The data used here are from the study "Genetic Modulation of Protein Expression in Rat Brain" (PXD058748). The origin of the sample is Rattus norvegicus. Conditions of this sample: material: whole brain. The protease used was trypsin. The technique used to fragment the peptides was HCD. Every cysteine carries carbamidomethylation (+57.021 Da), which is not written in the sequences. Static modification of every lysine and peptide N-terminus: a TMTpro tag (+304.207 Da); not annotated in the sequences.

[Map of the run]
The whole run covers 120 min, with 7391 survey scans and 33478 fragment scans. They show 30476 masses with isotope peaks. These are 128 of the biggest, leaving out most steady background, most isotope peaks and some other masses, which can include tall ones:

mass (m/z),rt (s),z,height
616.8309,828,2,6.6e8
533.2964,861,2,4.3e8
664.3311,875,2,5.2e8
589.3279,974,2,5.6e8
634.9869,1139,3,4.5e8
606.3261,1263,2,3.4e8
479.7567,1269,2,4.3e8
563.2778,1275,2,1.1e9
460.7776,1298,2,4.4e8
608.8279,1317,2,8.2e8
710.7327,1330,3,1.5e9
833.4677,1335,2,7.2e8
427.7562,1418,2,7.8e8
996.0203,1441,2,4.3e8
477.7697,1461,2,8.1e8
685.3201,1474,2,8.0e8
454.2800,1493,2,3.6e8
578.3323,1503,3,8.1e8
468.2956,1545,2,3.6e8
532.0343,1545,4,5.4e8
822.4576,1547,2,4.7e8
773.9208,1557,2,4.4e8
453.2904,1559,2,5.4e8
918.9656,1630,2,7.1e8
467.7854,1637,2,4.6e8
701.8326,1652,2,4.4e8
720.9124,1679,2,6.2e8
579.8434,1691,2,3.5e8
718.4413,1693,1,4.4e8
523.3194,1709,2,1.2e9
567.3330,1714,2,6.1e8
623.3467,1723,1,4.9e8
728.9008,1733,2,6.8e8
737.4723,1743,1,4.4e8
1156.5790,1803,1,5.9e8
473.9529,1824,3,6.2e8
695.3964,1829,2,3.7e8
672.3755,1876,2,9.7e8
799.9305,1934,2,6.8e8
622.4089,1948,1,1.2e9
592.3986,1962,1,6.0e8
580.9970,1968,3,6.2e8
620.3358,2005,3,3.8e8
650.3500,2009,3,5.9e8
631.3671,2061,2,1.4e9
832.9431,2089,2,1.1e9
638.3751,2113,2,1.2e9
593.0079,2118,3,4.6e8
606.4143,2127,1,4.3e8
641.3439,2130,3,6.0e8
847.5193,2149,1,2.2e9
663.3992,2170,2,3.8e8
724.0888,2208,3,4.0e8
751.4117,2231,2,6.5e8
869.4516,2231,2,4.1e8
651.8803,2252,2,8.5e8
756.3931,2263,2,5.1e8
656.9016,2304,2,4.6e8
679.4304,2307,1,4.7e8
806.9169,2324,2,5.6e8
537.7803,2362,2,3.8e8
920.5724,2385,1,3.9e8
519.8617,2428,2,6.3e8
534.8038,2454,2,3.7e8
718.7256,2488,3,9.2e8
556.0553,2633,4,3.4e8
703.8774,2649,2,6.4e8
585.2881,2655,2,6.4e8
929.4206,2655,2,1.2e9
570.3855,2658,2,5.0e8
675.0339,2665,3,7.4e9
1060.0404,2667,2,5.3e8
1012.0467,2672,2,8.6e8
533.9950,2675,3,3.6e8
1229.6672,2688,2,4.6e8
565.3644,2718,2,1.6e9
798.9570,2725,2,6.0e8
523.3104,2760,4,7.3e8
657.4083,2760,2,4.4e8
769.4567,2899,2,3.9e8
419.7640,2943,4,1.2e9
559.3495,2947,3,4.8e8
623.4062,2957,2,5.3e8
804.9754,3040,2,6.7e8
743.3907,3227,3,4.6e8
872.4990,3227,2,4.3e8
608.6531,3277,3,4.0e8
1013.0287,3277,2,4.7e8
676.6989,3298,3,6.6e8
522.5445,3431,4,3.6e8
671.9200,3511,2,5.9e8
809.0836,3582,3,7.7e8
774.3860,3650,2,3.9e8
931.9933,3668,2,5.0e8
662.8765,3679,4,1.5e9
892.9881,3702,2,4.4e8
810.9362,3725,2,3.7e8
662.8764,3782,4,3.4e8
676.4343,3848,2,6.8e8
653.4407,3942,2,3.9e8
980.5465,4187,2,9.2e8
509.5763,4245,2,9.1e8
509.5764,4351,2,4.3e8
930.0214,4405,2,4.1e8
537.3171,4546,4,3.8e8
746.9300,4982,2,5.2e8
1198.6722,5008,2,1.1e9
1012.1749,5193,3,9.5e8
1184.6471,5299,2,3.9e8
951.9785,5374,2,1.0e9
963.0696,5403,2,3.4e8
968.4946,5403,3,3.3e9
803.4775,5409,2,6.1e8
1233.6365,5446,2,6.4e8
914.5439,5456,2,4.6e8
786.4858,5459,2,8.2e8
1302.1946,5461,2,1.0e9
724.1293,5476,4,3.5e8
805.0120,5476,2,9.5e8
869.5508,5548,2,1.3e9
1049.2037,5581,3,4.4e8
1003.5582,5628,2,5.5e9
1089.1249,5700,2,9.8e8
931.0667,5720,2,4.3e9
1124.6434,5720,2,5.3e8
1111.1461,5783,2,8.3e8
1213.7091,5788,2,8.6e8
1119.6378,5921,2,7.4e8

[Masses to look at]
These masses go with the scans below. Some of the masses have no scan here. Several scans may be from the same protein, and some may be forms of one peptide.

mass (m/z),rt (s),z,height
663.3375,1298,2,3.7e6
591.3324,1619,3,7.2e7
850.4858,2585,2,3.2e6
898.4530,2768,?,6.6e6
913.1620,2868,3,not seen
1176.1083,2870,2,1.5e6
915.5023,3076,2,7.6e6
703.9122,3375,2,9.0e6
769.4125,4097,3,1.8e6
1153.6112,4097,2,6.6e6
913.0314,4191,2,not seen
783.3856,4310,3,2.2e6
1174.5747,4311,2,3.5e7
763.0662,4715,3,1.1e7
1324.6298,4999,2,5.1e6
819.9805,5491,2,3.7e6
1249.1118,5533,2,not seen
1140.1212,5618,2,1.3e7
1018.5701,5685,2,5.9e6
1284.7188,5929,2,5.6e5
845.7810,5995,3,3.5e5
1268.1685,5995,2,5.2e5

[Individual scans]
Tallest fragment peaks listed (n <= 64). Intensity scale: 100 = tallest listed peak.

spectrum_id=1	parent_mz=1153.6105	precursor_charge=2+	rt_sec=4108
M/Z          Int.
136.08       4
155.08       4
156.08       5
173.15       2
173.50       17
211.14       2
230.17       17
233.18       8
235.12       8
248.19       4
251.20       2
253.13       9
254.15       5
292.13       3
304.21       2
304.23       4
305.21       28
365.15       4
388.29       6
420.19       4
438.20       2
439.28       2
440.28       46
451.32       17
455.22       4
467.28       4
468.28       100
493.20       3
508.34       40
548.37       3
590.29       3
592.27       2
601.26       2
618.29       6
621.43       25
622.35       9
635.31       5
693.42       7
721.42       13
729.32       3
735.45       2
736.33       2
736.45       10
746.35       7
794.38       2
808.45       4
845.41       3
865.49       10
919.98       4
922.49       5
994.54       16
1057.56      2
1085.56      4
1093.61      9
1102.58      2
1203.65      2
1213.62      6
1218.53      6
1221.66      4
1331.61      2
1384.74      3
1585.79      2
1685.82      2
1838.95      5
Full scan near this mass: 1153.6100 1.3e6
Peak labels: 451.32 (y1+); 508.34 (y2+); 621.43 (y3+); 736.45 (y4+); 865.49 (y5+); 994.54 (y6+); 1093.61 (y7+); 1221.66 (y8+); 1384.74 (y9+); 1585.79 (y11+); 1838.95 (y14+); 919.98 (y14++); 468.28 (b1+); 622.35 (b3+); 721.42 (b4+); 808.45 (b5+); 922.49 (b6+); 1085.56 (b7+); 1213.62 (b8+); 1203.65 (y8-H2O+); 440.28 (a1+); 693.42 (a4+); 1057.56 (a7+); 155.08 (internal-PG); 254.15 (internal-PGV); 292.13 (internal-YQ); 365.15 (internal-SNY); 455.22 (internal-PGVSN); 493.20 (internal-SNYQ); 618.29 (internal-PGVSNY); 136.08 (imm. Y); 305.21 (whole tag)
Best candidate: YPGVSNYQVEEDIGK, probability 99%
From: NEDD8-activating enzyme E1 regulatory subunit (Nae1, Q9Z1A5)

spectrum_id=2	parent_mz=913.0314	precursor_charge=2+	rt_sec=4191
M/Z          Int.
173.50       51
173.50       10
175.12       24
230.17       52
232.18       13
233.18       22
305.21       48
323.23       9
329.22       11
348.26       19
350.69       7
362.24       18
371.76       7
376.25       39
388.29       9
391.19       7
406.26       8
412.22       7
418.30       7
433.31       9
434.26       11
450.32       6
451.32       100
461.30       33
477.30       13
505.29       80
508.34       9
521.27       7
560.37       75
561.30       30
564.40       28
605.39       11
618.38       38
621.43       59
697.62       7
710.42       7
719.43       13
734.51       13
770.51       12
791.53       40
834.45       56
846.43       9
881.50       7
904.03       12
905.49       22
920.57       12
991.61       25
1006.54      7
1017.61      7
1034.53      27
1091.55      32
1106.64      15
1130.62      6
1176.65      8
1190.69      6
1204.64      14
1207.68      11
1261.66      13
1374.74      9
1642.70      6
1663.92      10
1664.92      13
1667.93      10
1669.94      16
Peak labels: 451.32 (y1+); 564.40 (y2+); 621.43 (y3+); 734.51 (y4+); 791.53 (y5+); 920.57 (y6+); 991.61 (y7+); 1106.64 (y8+); 1207.68 (y9+); 376.25 (b1+); 505.29 (b2+); 618.38 (b3+); 719.43 (b4+); 834.45 (b5+); 905.49 (b6+); 1034.53 (b7+); 1091.55 (b8+); 1204.64 (b9+); 1261.66 (b10+); 1374.74 (b11+); 433.31 (y1-H2O+); 348.26 (a1+); 477.30 (a2+); 1006.54 (a7+); 1176.65 (a9+); 904.03 (p-H2O++); 305.21 (whole tag)
Best candidate: AEITDAEGLGLK, probability 99%
From: Dynactin subunit 1 (Dctn1, P28023)

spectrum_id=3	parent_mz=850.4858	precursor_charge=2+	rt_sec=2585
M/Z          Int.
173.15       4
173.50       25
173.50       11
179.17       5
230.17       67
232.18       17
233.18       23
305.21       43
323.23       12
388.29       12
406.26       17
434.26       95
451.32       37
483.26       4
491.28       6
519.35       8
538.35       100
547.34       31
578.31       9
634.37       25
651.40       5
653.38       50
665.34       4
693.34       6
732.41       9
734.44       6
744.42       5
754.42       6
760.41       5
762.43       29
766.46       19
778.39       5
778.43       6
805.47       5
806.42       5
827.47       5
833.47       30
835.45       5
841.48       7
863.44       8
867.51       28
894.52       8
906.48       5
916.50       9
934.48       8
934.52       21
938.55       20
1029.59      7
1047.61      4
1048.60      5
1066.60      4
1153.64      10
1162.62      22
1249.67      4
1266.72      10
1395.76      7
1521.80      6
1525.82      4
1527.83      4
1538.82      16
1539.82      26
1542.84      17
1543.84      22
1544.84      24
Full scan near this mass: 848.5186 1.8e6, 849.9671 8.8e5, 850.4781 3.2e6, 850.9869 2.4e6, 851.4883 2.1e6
Peak labels: 451.32 (y1+); 538.35 (y2+); 653.38 (y3+); 766.46 (y4+); 867.51 (y5+); 938.55 (y6+); 1066.60 (y7+); 1153.64 (y8+); 1266.72 (y9+); 434.26 (b1+); 547.34 (b2+); 634.37 (b3+); 762.43 (b4+); 833.47 (b5+); 934.52 (b6+); 1047.61 (b7+); 1162.62 (b8+); 1249.67 (b9+); 1048.60 (y7-H2O+); 744.42 (b4-H2O+); 916.50 (b6-H2O+); 1029.59 (b7-H2O+); 406.26 (a1+); 519.35 (a2+); 734.44 (a4+); 805.47 (a5+); 841.48 (p-H2O++); 305.21 (whole tag)
Best candidate: ELSQATIDSK, probability 99%
From: Phospholipase A-2-activating protein (Plaa, P54319)

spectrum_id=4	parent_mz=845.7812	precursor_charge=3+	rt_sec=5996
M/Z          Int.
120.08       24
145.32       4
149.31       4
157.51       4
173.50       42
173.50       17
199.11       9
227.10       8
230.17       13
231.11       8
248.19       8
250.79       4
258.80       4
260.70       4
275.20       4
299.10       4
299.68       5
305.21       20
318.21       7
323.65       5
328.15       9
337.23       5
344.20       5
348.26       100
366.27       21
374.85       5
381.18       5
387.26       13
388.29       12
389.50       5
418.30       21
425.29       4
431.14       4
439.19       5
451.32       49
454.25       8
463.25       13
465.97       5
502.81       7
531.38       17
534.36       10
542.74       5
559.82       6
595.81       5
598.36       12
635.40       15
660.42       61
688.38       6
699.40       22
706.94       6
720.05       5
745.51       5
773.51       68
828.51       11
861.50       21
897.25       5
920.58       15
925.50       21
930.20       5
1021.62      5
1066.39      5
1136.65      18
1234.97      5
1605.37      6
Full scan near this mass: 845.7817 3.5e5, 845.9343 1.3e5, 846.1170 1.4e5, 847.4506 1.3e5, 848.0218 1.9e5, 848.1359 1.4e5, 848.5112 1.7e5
Peak labels: 451.32 (y1+); 598.36 (y2+); 299.68 (y2++); 699.40 (y3+); 925.50 (y5+); 463.25 (y5++); 418.30 (b1+); 531.38 (b2+); 660.42 (b3+); 773.51 (b4+); 920.58 (b5+); 1021.62 (b6+); 1136.65 (b7+); 534.36 (y2-CH4SO+); 635.40 (y3-CH4SO+); 861.50 (y5-CH4SO+); 454.25 (y5-H2O++); 745.51 (a4+); 199.11 (internal-PE-CO); 227.10 (internal-PE); 328.15 (internal-PET); 120.08 (imm. F); 305.21 (whole tag)
Best candidate: LLELFTDLSCNPETM(ox)K, probability 99%
From: BRO1 domain-containing protein BROX (Brox, Q4V8K5)

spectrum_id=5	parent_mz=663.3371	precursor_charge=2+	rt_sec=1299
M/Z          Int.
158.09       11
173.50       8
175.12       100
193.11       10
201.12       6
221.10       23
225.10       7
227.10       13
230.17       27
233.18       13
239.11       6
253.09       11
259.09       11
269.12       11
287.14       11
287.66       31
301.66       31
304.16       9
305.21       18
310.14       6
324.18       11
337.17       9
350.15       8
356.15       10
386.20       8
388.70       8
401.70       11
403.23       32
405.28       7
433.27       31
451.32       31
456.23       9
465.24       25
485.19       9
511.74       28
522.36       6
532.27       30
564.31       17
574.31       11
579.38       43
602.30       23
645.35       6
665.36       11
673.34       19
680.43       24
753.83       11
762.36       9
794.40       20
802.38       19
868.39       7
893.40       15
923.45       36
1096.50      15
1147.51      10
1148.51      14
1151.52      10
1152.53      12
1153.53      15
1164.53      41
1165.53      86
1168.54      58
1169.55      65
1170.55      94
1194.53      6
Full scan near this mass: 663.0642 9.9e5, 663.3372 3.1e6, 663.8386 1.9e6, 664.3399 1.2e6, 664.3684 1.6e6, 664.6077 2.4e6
Peak labels: 175.12 (y1+); 304.16 (y2+); 403.23 (y3+); 532.27 (y4+); 762.36 (y6+); 893.40 (y7+); 433.27 (b1+); 564.31 (b2+); 665.36 (b3+); 794.40 (b4+); 923.45 (b5+); 158.09 (y1-NH3+); 287.14 (y2-NH3+); 386.20 (y3-NH3+); 405.28 (a1+); 305.21 (whole tag)
Best candidate: QMTEEVER, probability 99%
From: Mitofusin-2 (Mfn2, Q8R500)

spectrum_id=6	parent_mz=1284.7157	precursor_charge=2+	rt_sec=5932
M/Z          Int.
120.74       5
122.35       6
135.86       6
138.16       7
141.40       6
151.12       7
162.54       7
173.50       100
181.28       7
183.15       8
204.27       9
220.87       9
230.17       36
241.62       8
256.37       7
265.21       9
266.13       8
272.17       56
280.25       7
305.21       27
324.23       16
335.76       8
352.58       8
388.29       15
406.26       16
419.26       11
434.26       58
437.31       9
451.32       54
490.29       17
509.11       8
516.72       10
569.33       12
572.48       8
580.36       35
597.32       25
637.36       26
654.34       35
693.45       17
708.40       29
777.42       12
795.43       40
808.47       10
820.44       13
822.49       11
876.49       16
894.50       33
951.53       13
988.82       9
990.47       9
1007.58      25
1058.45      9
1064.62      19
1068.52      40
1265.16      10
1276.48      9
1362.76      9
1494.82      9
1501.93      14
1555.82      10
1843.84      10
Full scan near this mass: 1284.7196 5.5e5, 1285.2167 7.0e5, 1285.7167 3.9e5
Peak labels: 451.32 (y1+); 580.36 (y2+); 693.45 (y3+); 822.49 (y4+); 951.53 (y5+); 1064.62 (y6+); 434.26 (b1+); 597.32 (b2+); 654.34 (b3+); 1068.52 (b7+); 406.26 (a1+); 569.33 (a2+); 324.23 (internal-PLL); 437.31 (internal-PLLL); 305.21 (whole tag)
Best candidate: EYGPSTEPLLLLEEIEK, probability 99%
From: NEDD4-binding protein 1 (N4bp1, D3ZT79)

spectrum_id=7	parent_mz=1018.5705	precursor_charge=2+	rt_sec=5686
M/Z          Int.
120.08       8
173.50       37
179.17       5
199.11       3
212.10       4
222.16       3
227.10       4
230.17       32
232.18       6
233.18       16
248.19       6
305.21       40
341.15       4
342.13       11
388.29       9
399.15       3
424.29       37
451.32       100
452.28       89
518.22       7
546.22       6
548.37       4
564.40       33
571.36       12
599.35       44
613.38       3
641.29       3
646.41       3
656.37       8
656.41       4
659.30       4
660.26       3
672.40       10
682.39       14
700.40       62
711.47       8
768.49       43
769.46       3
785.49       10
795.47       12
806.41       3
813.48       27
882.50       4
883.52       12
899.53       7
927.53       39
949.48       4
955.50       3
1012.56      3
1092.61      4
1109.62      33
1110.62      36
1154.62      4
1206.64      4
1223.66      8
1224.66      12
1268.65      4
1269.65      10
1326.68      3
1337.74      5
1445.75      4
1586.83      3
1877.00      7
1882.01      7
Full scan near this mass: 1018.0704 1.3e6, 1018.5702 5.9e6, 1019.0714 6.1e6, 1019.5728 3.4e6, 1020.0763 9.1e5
Peak labels: 451.32 (y1+); 564.40 (y2+); 711.47 (y3+); 768.49 (y4+); 883.52 (y5+); 1012.56 (y6+); 1109.62 (y7+); 1223.66 (y8+); 452.28 (b1+); 599.35 (b2+); 700.40 (b3+); 813.48 (b4+); 927.53 (b5+); 1268.65 (b8+); 1206.64 (y8-NH3+); 682.39 (b3-H2O+); 795.47 (b4-H2O+); 424.29 (a1+); 571.36 (a2+); 672.40 (a3+); 785.49 (a4+); 899.53 (a5+); 199.11 (internal-PE-CO); 212.10 (internal-NP); 227.10 (internal-PE); 341.15 (internal-NPE); 342.13 (internal-PED); 399.15 (internal-PEDG); 546.22 (internal-PEDGF); 659.30 (internal-PEDGFI); 120.08 (imm. F); 305.21 (whole tag); 1110.62 (y7+ isotope); 1224.66 (y8+ isotope)
Best candidate: FFTINPEDGFIK, probability 99%
From: Cadherin 11 (Cdh11, F1MAH6)

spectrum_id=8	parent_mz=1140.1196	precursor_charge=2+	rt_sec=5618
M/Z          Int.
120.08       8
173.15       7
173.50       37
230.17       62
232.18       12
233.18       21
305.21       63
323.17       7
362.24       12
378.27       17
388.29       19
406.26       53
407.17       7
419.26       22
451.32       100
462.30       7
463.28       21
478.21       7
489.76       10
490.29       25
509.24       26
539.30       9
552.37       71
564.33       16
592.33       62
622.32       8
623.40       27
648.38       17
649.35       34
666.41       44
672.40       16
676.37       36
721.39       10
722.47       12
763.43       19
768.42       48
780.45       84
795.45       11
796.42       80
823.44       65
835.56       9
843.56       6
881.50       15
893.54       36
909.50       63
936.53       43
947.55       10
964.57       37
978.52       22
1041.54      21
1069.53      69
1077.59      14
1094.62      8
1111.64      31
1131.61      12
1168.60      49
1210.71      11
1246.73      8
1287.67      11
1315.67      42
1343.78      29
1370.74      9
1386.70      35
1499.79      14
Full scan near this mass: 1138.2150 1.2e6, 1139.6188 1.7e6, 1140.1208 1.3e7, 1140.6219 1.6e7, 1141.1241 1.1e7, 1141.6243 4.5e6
Peak labels: 451.32 (y1+); 552.37 (y2+); 666.41 (y3+); 780.45 (y4+); 893.54 (y5+); 964.57 (y6+); 1111.64 (y7+); 1210.71 (y8+); 1370.74 (y9+); 406.26 (b1+); 463.28 (b2+); 592.33 (b3+); 649.35 (b4+); 796.42 (b5+); 909.50 (b6+); 1069.53 (b7+); 1168.60 (b8+); 1315.67 (b9+); 1386.70 (b10+); 1499.79 (b11+); 763.43 (y4-NH3+); 947.55 (y6-NH3+); 1094.62 (y7-NH3+); 378.27 (a1+); 564.33 (a3+); 768.42 (a5+); 881.50 (a6+); 1041.54 (a7+); 1287.67 (a9+); 1131.61 (p-NH3++); 407.17 (internal-CVF); 478.21 (internal-GFLC); 120.08 (imm. F); 305.21 (whole tag)
Best candidate: TGEGFLCVFAINNTK, probability 99%
From: GTPase KRas (Kras, P08644) (or a close relative)

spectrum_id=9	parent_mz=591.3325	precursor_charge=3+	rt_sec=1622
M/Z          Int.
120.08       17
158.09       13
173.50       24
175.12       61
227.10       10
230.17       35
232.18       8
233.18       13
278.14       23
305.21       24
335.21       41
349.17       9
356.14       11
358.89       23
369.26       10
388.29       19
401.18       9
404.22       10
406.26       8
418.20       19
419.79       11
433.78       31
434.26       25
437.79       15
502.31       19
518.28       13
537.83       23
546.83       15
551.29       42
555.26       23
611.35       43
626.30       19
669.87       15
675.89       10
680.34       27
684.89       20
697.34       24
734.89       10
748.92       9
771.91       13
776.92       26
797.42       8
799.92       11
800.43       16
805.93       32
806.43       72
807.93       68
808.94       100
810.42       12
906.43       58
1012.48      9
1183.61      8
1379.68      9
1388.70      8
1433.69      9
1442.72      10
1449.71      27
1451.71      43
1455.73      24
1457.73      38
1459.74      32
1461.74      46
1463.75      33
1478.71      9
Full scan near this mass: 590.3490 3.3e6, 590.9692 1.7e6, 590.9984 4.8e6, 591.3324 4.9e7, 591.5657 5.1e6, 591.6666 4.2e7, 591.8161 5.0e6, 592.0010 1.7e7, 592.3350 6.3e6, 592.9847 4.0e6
Peak labels: 175.12 (y1+); 404.22 (y3+); 551.29 (y4+); 680.34 (y5+); 906.43 (y7+); 669.87 (y8++); 434.26 (b1+); 433.78 (b2++); 546.83 (b4++); 611.35 (b5++); 684.89 (b6++); 748.92 (b7++); 158.09 (y1-NH3+); 537.83 (b4-H2O++); 675.89 (b6-H2O++); 406.26 (a1+); 356.14 (internal-PEE); 120.08 (imm. F); 305.21 (whole tag)
Best candidate: EKPEEFQTR, probability 99%
From: Catenin alpha-2 (Ctnna2, A0ABK0LFY4)

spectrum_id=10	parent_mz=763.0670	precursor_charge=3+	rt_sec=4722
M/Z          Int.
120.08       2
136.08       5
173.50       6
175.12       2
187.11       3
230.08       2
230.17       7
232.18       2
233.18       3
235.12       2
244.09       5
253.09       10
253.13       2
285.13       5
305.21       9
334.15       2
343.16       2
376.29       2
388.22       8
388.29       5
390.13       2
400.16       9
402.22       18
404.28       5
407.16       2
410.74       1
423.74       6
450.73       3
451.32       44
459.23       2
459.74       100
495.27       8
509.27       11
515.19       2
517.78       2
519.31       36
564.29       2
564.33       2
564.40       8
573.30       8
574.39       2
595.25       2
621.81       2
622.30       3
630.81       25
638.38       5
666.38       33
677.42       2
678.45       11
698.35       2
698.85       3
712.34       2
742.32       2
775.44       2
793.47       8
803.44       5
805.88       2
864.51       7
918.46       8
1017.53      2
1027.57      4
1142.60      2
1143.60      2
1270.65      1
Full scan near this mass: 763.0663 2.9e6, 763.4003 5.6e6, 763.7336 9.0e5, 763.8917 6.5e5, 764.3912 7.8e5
Peak labels: 451.32 (y1+); 564.40 (y2+); 678.45 (y3+); 793.47 (y4+); 864.51 (y5+); 1027.57 (y6+); 1142.60 (y7+); 1270.65 (y8+); 404.28 (b1+); 519.31 (b2+); 666.38 (b3+); 803.44 (b4+); 402.22 (b4++); 918.46 (b5+); 459.74 (b5++); 1017.53 (b6+); 509.27 (b6++); 573.30 (b7++); 630.81 (b8++); 712.34 (b9++); 450.73 (b5-H2O++); 564.29 (b7-H2O++); 621.81 (b8-H2O++); 622.30 (b8-NH3++); 376.29 (a1+); 638.38 (a3+); 775.44 (a4+); 230.08 (internal-DN); 244.09 (internal-QD); 253.09 (internal-HD); 285.13 (internal-FH); 343.16 (internal-DVQ); 400.16 (internal-DFH); 407.16 (internal-QDY); 515.19 (internal-DFHD); 120.08 (imm. F); 136.08 (imm. Y); 305.21 (whole tag); 1143.60 (y7+ isotope)
Best candidate: VDFHDVQDYADNIK, probability 99%
From: RAB24, member RAS oncogene family (Rab24, A0A096MKB0)

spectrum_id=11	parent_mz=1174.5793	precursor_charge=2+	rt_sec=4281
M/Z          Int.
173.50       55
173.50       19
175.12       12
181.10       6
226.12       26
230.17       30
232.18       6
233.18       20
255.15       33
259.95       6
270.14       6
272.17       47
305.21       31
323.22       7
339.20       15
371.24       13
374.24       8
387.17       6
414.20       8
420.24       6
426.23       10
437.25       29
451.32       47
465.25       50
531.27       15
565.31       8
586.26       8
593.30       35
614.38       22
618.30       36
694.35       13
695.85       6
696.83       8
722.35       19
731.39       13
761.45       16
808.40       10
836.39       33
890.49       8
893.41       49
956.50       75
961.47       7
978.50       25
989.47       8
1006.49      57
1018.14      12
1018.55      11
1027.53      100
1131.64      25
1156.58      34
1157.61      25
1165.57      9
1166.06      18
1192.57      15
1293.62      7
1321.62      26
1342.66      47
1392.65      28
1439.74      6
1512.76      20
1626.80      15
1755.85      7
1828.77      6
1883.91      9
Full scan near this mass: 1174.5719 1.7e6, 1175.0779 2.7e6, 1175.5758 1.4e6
Peak labels: 175.12 (y1+); 272.17 (y2+); 371.24 (y3+); 531.27 (y4+); 618.30 (y5+); 731.39 (y6+); 956.50 (y8+); 1027.53 (y9+); 1156.58 (y10+); 1342.66 (y11+); 1512.76 (y13+); 1626.80 (y14+); 1755.85 (y15+); 1883.91 (y16+); 465.25 (b1+); 593.30 (b2+); 722.35 (b3+); 836.39 (b4+); 893.41 (b5+); 1006.49 (b6+); 1192.57 (b7+); 1321.62 (b8+); 1392.65 (b9+); 255.15 (y2-NH3+); 989.47 (b6-NH3+); 437.25 (a1+); 565.31 (a2+); 694.35 (a3+); 808.40 (a4+); 978.50 (a6+); 1293.62 (a8+); 1165.57 (p-H2O++); 1166.06 (p-NH3++); 226.12 (internal-PQ); 339.20 (internal-PQI); 387.17 (internal-WEA); 414.20 (internal-ENGL); 426.23 (internal-PQIS); 586.26 (internal-PQISC); 305.21 (whole tag)
Best candidate: CQENGLWEAPQISCVPR, probability 99%
From: Brevican core protein (Bcan, P55068)

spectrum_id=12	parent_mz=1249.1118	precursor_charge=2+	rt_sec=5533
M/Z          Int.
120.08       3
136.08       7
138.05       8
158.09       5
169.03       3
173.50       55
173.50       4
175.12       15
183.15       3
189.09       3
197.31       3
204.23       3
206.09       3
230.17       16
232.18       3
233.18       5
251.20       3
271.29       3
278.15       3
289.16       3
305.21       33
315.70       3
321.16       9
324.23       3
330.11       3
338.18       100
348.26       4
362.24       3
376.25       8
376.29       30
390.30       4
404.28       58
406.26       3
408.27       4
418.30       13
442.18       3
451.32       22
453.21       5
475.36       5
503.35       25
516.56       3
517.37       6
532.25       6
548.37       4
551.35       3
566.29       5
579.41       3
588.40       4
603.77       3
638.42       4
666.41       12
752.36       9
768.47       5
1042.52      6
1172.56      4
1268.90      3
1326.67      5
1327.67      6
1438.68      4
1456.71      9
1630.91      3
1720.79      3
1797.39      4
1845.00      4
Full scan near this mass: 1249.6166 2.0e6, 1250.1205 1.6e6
Peak labels: 175.12 (y1+); 338.18 (y2+); 453.21 (y3+); 566.29 (y4+); 752.36 (y6+); 1326.67 (y11+); 404.28 (b1+); 503.35 (b2+); 666.41 (b3+); 1042.52 (b6+); 158.09 (y1-NH3+); 321.16 (y2-NH3+); 1438.68 (y12-NH3+); 376.29 (a1+); 475.36 (a2+); 638.42 (a3+); 136.08 (imm. Y); 305.21 (whole tag); 1327.67 (y11+ isotope)
Best candidate: VVYTCDEGYQLLGEIDYR, probability 99%
From: Complement factor H (Cfh, Q91YB6)

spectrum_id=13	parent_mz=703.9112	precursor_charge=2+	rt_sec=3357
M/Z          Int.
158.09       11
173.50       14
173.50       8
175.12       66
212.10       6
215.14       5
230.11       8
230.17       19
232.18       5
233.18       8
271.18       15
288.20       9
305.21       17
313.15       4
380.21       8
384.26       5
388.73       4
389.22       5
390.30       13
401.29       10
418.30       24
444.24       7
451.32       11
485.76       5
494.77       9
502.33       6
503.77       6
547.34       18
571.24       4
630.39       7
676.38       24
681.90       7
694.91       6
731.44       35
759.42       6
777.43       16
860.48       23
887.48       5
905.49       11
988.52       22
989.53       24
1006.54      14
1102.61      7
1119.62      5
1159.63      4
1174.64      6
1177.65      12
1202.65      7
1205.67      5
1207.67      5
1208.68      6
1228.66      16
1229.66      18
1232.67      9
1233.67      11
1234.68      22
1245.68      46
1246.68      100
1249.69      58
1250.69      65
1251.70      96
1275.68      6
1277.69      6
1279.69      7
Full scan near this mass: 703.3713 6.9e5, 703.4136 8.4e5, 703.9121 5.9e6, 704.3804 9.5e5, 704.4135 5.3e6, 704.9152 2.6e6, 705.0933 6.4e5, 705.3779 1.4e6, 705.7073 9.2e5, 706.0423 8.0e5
Peak labels: 175.12 (y1+); 288.20 (y2+); 401.29 (y3+); 502.33 (y4+); 630.39 (y5+); 731.44 (y6+); 860.48 (y7+); 989.53 (y8+); 418.30 (b1+); 547.34 (b2+); 676.38 (b3+); 777.43 (b4+); 905.49 (b5+); 1006.54 (b6+); 1119.62 (b7+); 158.09 (y1-NH3+); 271.18 (y2-NH3+); 384.26 (y3-NH3+); 759.42 (b4-H2O+); 887.48 (b5-H2O+); 988.52 (b6-H2O+); 390.30 (a1+); 694.91 (p-H2O++); 444.24 (internal-TQTL); 305.21 (whole tag)
Best candidate: LEETQTLLR, probability 99%
From: Dynactin subunit 1 (Dctn1, P28023)

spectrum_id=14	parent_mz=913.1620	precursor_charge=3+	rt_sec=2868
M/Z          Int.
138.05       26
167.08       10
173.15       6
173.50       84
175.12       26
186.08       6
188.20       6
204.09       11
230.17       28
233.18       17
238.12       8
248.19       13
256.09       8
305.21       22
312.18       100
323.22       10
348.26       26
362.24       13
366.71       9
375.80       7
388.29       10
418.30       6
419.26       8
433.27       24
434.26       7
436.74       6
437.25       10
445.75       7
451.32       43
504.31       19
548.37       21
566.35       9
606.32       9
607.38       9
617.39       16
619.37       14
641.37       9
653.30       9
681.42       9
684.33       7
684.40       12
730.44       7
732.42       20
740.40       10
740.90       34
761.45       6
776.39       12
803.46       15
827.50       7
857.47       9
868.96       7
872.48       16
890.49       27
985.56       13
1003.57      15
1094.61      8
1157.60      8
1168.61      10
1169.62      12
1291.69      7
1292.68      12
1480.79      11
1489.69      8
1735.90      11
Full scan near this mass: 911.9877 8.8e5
Peak labels: 175.12 (y1+); 312.18 (y2+); 653.30 (y5+); 740.40 (y10++); 433.27 (b1+); 504.31 (b2+); 617.39 (b3+); 732.42 (b4+); 803.46 (b5+); 890.49 (b6+); 1003.57 (b7+); 872.48 (b6-H2O+); 985.56 (b7-H2O+); 730.44 (internal-PAEK); 827.50 (internal-PPAEK); 305.21 (whole tag)
Best candidate: QALDASLPSAPPAEKPEDHR, probability 99%
From: Mitochondrial potassium channel ATP-binding subunit (Abcb8, Q5RKI8)

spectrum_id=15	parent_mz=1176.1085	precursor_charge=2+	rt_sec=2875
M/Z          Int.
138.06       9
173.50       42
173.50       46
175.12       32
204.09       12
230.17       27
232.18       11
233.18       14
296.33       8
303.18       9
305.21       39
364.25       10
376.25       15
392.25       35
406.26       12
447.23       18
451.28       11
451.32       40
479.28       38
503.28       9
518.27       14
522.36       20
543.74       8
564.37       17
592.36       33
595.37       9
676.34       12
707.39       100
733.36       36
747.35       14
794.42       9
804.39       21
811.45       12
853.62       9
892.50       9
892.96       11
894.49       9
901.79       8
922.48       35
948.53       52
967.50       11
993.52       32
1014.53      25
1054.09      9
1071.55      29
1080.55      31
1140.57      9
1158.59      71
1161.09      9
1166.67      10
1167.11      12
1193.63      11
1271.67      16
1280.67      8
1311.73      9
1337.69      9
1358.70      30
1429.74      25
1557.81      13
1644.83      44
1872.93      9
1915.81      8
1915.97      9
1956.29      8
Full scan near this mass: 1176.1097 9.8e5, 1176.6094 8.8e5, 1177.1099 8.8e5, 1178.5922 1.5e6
Peak labels: 175.12 (y1+); 303.18 (y3+); 447.23 (y5+); 518.27 (y6+); 676.34 (y8+); 733.36 (y9+); 804.39 (y10+); 1014.53 (y12+); 1071.55 (y13+); 1158.59 (y14+); 1271.67 (y15+); 1358.70 (y16+); 1429.74 (y17+); 1557.81 (y18+); 1644.83 (y19+); 1872.93 (y21+); 392.25 (b1+); 479.28 (b2+); 592.36 (b3+); 707.39 (b4+); 794.42 (b5+); 922.48 (b6+); 993.52 (b7+); 1080.55 (b8+); 1193.63 (b9+); 1280.67 (b10+); 1337.69 (b11+); 1140.57 (y14-H2O+); 364.25 (a1+); 451.28 (a2+); 564.37 (a3+); 894.49 (a6+); 1167.11 (p-H2O++); 305.21 (whole tag)
Best candidate: SSIDSQASLSGPLAGSAAGSGAR, probability 99%
From: Coiled-coil domain containing 85C (Ccdc85c, A0A8I5YBH3)

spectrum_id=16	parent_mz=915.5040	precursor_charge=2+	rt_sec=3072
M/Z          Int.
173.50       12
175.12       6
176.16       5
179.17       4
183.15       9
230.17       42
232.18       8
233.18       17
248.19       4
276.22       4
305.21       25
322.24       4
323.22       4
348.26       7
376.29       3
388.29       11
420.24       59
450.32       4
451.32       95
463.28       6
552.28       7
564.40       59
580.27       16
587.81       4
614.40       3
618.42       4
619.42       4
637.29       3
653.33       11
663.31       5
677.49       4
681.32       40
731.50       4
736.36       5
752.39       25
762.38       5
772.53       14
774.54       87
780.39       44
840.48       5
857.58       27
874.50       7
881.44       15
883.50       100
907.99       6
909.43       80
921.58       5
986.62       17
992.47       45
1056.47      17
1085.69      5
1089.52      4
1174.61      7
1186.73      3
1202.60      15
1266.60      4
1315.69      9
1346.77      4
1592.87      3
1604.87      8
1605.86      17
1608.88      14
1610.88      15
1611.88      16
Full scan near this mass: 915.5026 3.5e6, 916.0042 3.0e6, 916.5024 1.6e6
Peak labels: 451.32 (y1+); 564.40 (y2+); 677.49 (y3+); 774.54 (y4+); 921.58 (y5+); 420.24 (b1+); 580.27 (b2+); 681.32 (b3+); 780.39 (b4+); 909.43 (b5+); 1056.47 (b6+); 1266.60 (b8+); 857.58 (y5-CH4SO+); 986.62 (y6-CH4SO+); 1085.69 (y7-CH4SO+); 1186.73 (y8-CH4SO+); 1346.77 (y9-CH4SO+); 663.31 (b3-H2O+); 762.38 (b4-H2O+); 992.47 (b6-CH4SO+); 1089.52 (b7-CH4SO+); 1202.60 (b8-CH4SO+); 1315.69 (b9-CH4SO+); 552.28 (a2+); 653.33 (a3+); 752.39 (a4+); 881.44 (a5+); 883.50 (p-CH4SO++); 305.21 (whole tag)
Best candidate: DCTVEM(ox)PILK, probability 99%
From: C-terminal-binding protein 1 (Ctbp1, Q9Z2F5) (or a close relative)

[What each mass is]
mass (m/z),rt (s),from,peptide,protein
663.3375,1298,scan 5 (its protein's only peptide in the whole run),QMTEEVER,Mfn2 (rests on one peptide)
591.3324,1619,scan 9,EKPEEFQTR,Ctnna2
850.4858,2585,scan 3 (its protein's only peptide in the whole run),ELSQATIDSK,Plaa (rests on one peptide)
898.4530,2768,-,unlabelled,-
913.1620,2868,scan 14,QALDASLPSAPPAEKPEDHR,Abcb8
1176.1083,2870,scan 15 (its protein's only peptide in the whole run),SSIDSQASLSGPLAGSAAGSGAR,Ccdc85c (rests on one peptide)
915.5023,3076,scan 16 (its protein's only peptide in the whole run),DCTVEM(ox)PILK,Ctbp1 (or a close relative) (rests on one peptide)
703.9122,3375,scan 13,LEETQTLLR,Dctn1
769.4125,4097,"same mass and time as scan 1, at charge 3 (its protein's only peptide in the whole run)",YPGVSNYQVEEDIGK,Nae1 (rests on one peptide)
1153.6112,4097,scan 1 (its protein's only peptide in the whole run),YPGVSNYQVEEDIGK,Nae1 (rests on one peptide)
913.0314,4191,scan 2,AEITDAEGLGLK,Dctn1
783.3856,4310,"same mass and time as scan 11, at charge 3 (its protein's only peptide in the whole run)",CQENGLWEAPQISCVPR,Bcan (rests on one peptide)
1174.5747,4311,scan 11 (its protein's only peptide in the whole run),CQENGLWEAPQISCVPR,Bcan (rests on one peptide)
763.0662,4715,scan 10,VDFHDVQDYADNIK,Rab24
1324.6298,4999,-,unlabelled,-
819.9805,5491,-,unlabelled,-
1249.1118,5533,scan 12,VVYTCDEGYQLLGEIDYR,Cfh
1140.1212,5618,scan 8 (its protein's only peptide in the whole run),TGEGFLCVFAINNTK,Kras (or a close relative) (rests on one peptide)
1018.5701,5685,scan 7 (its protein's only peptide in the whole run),FFTINPEDGFIK,Cdh11 (rests on one peptide)
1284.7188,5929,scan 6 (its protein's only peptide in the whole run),EYGPSTEPLLLLEEIEK,N4bp1 (rests on one peptide)
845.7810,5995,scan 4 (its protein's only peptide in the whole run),LLELFTDLSCNPETM(ox)K,Brox (rests on one peptide)
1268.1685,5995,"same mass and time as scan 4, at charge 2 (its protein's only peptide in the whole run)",LLELFTDLSCNPETM(ox)K,Brox (rests on one peptide)

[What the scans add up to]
- Scans 2 and 13: 2 peptides of Dynactin subunit 1 (Dctn1, P28023). These scans cover residues 932-943 and 997-1005 of its 1280 residues.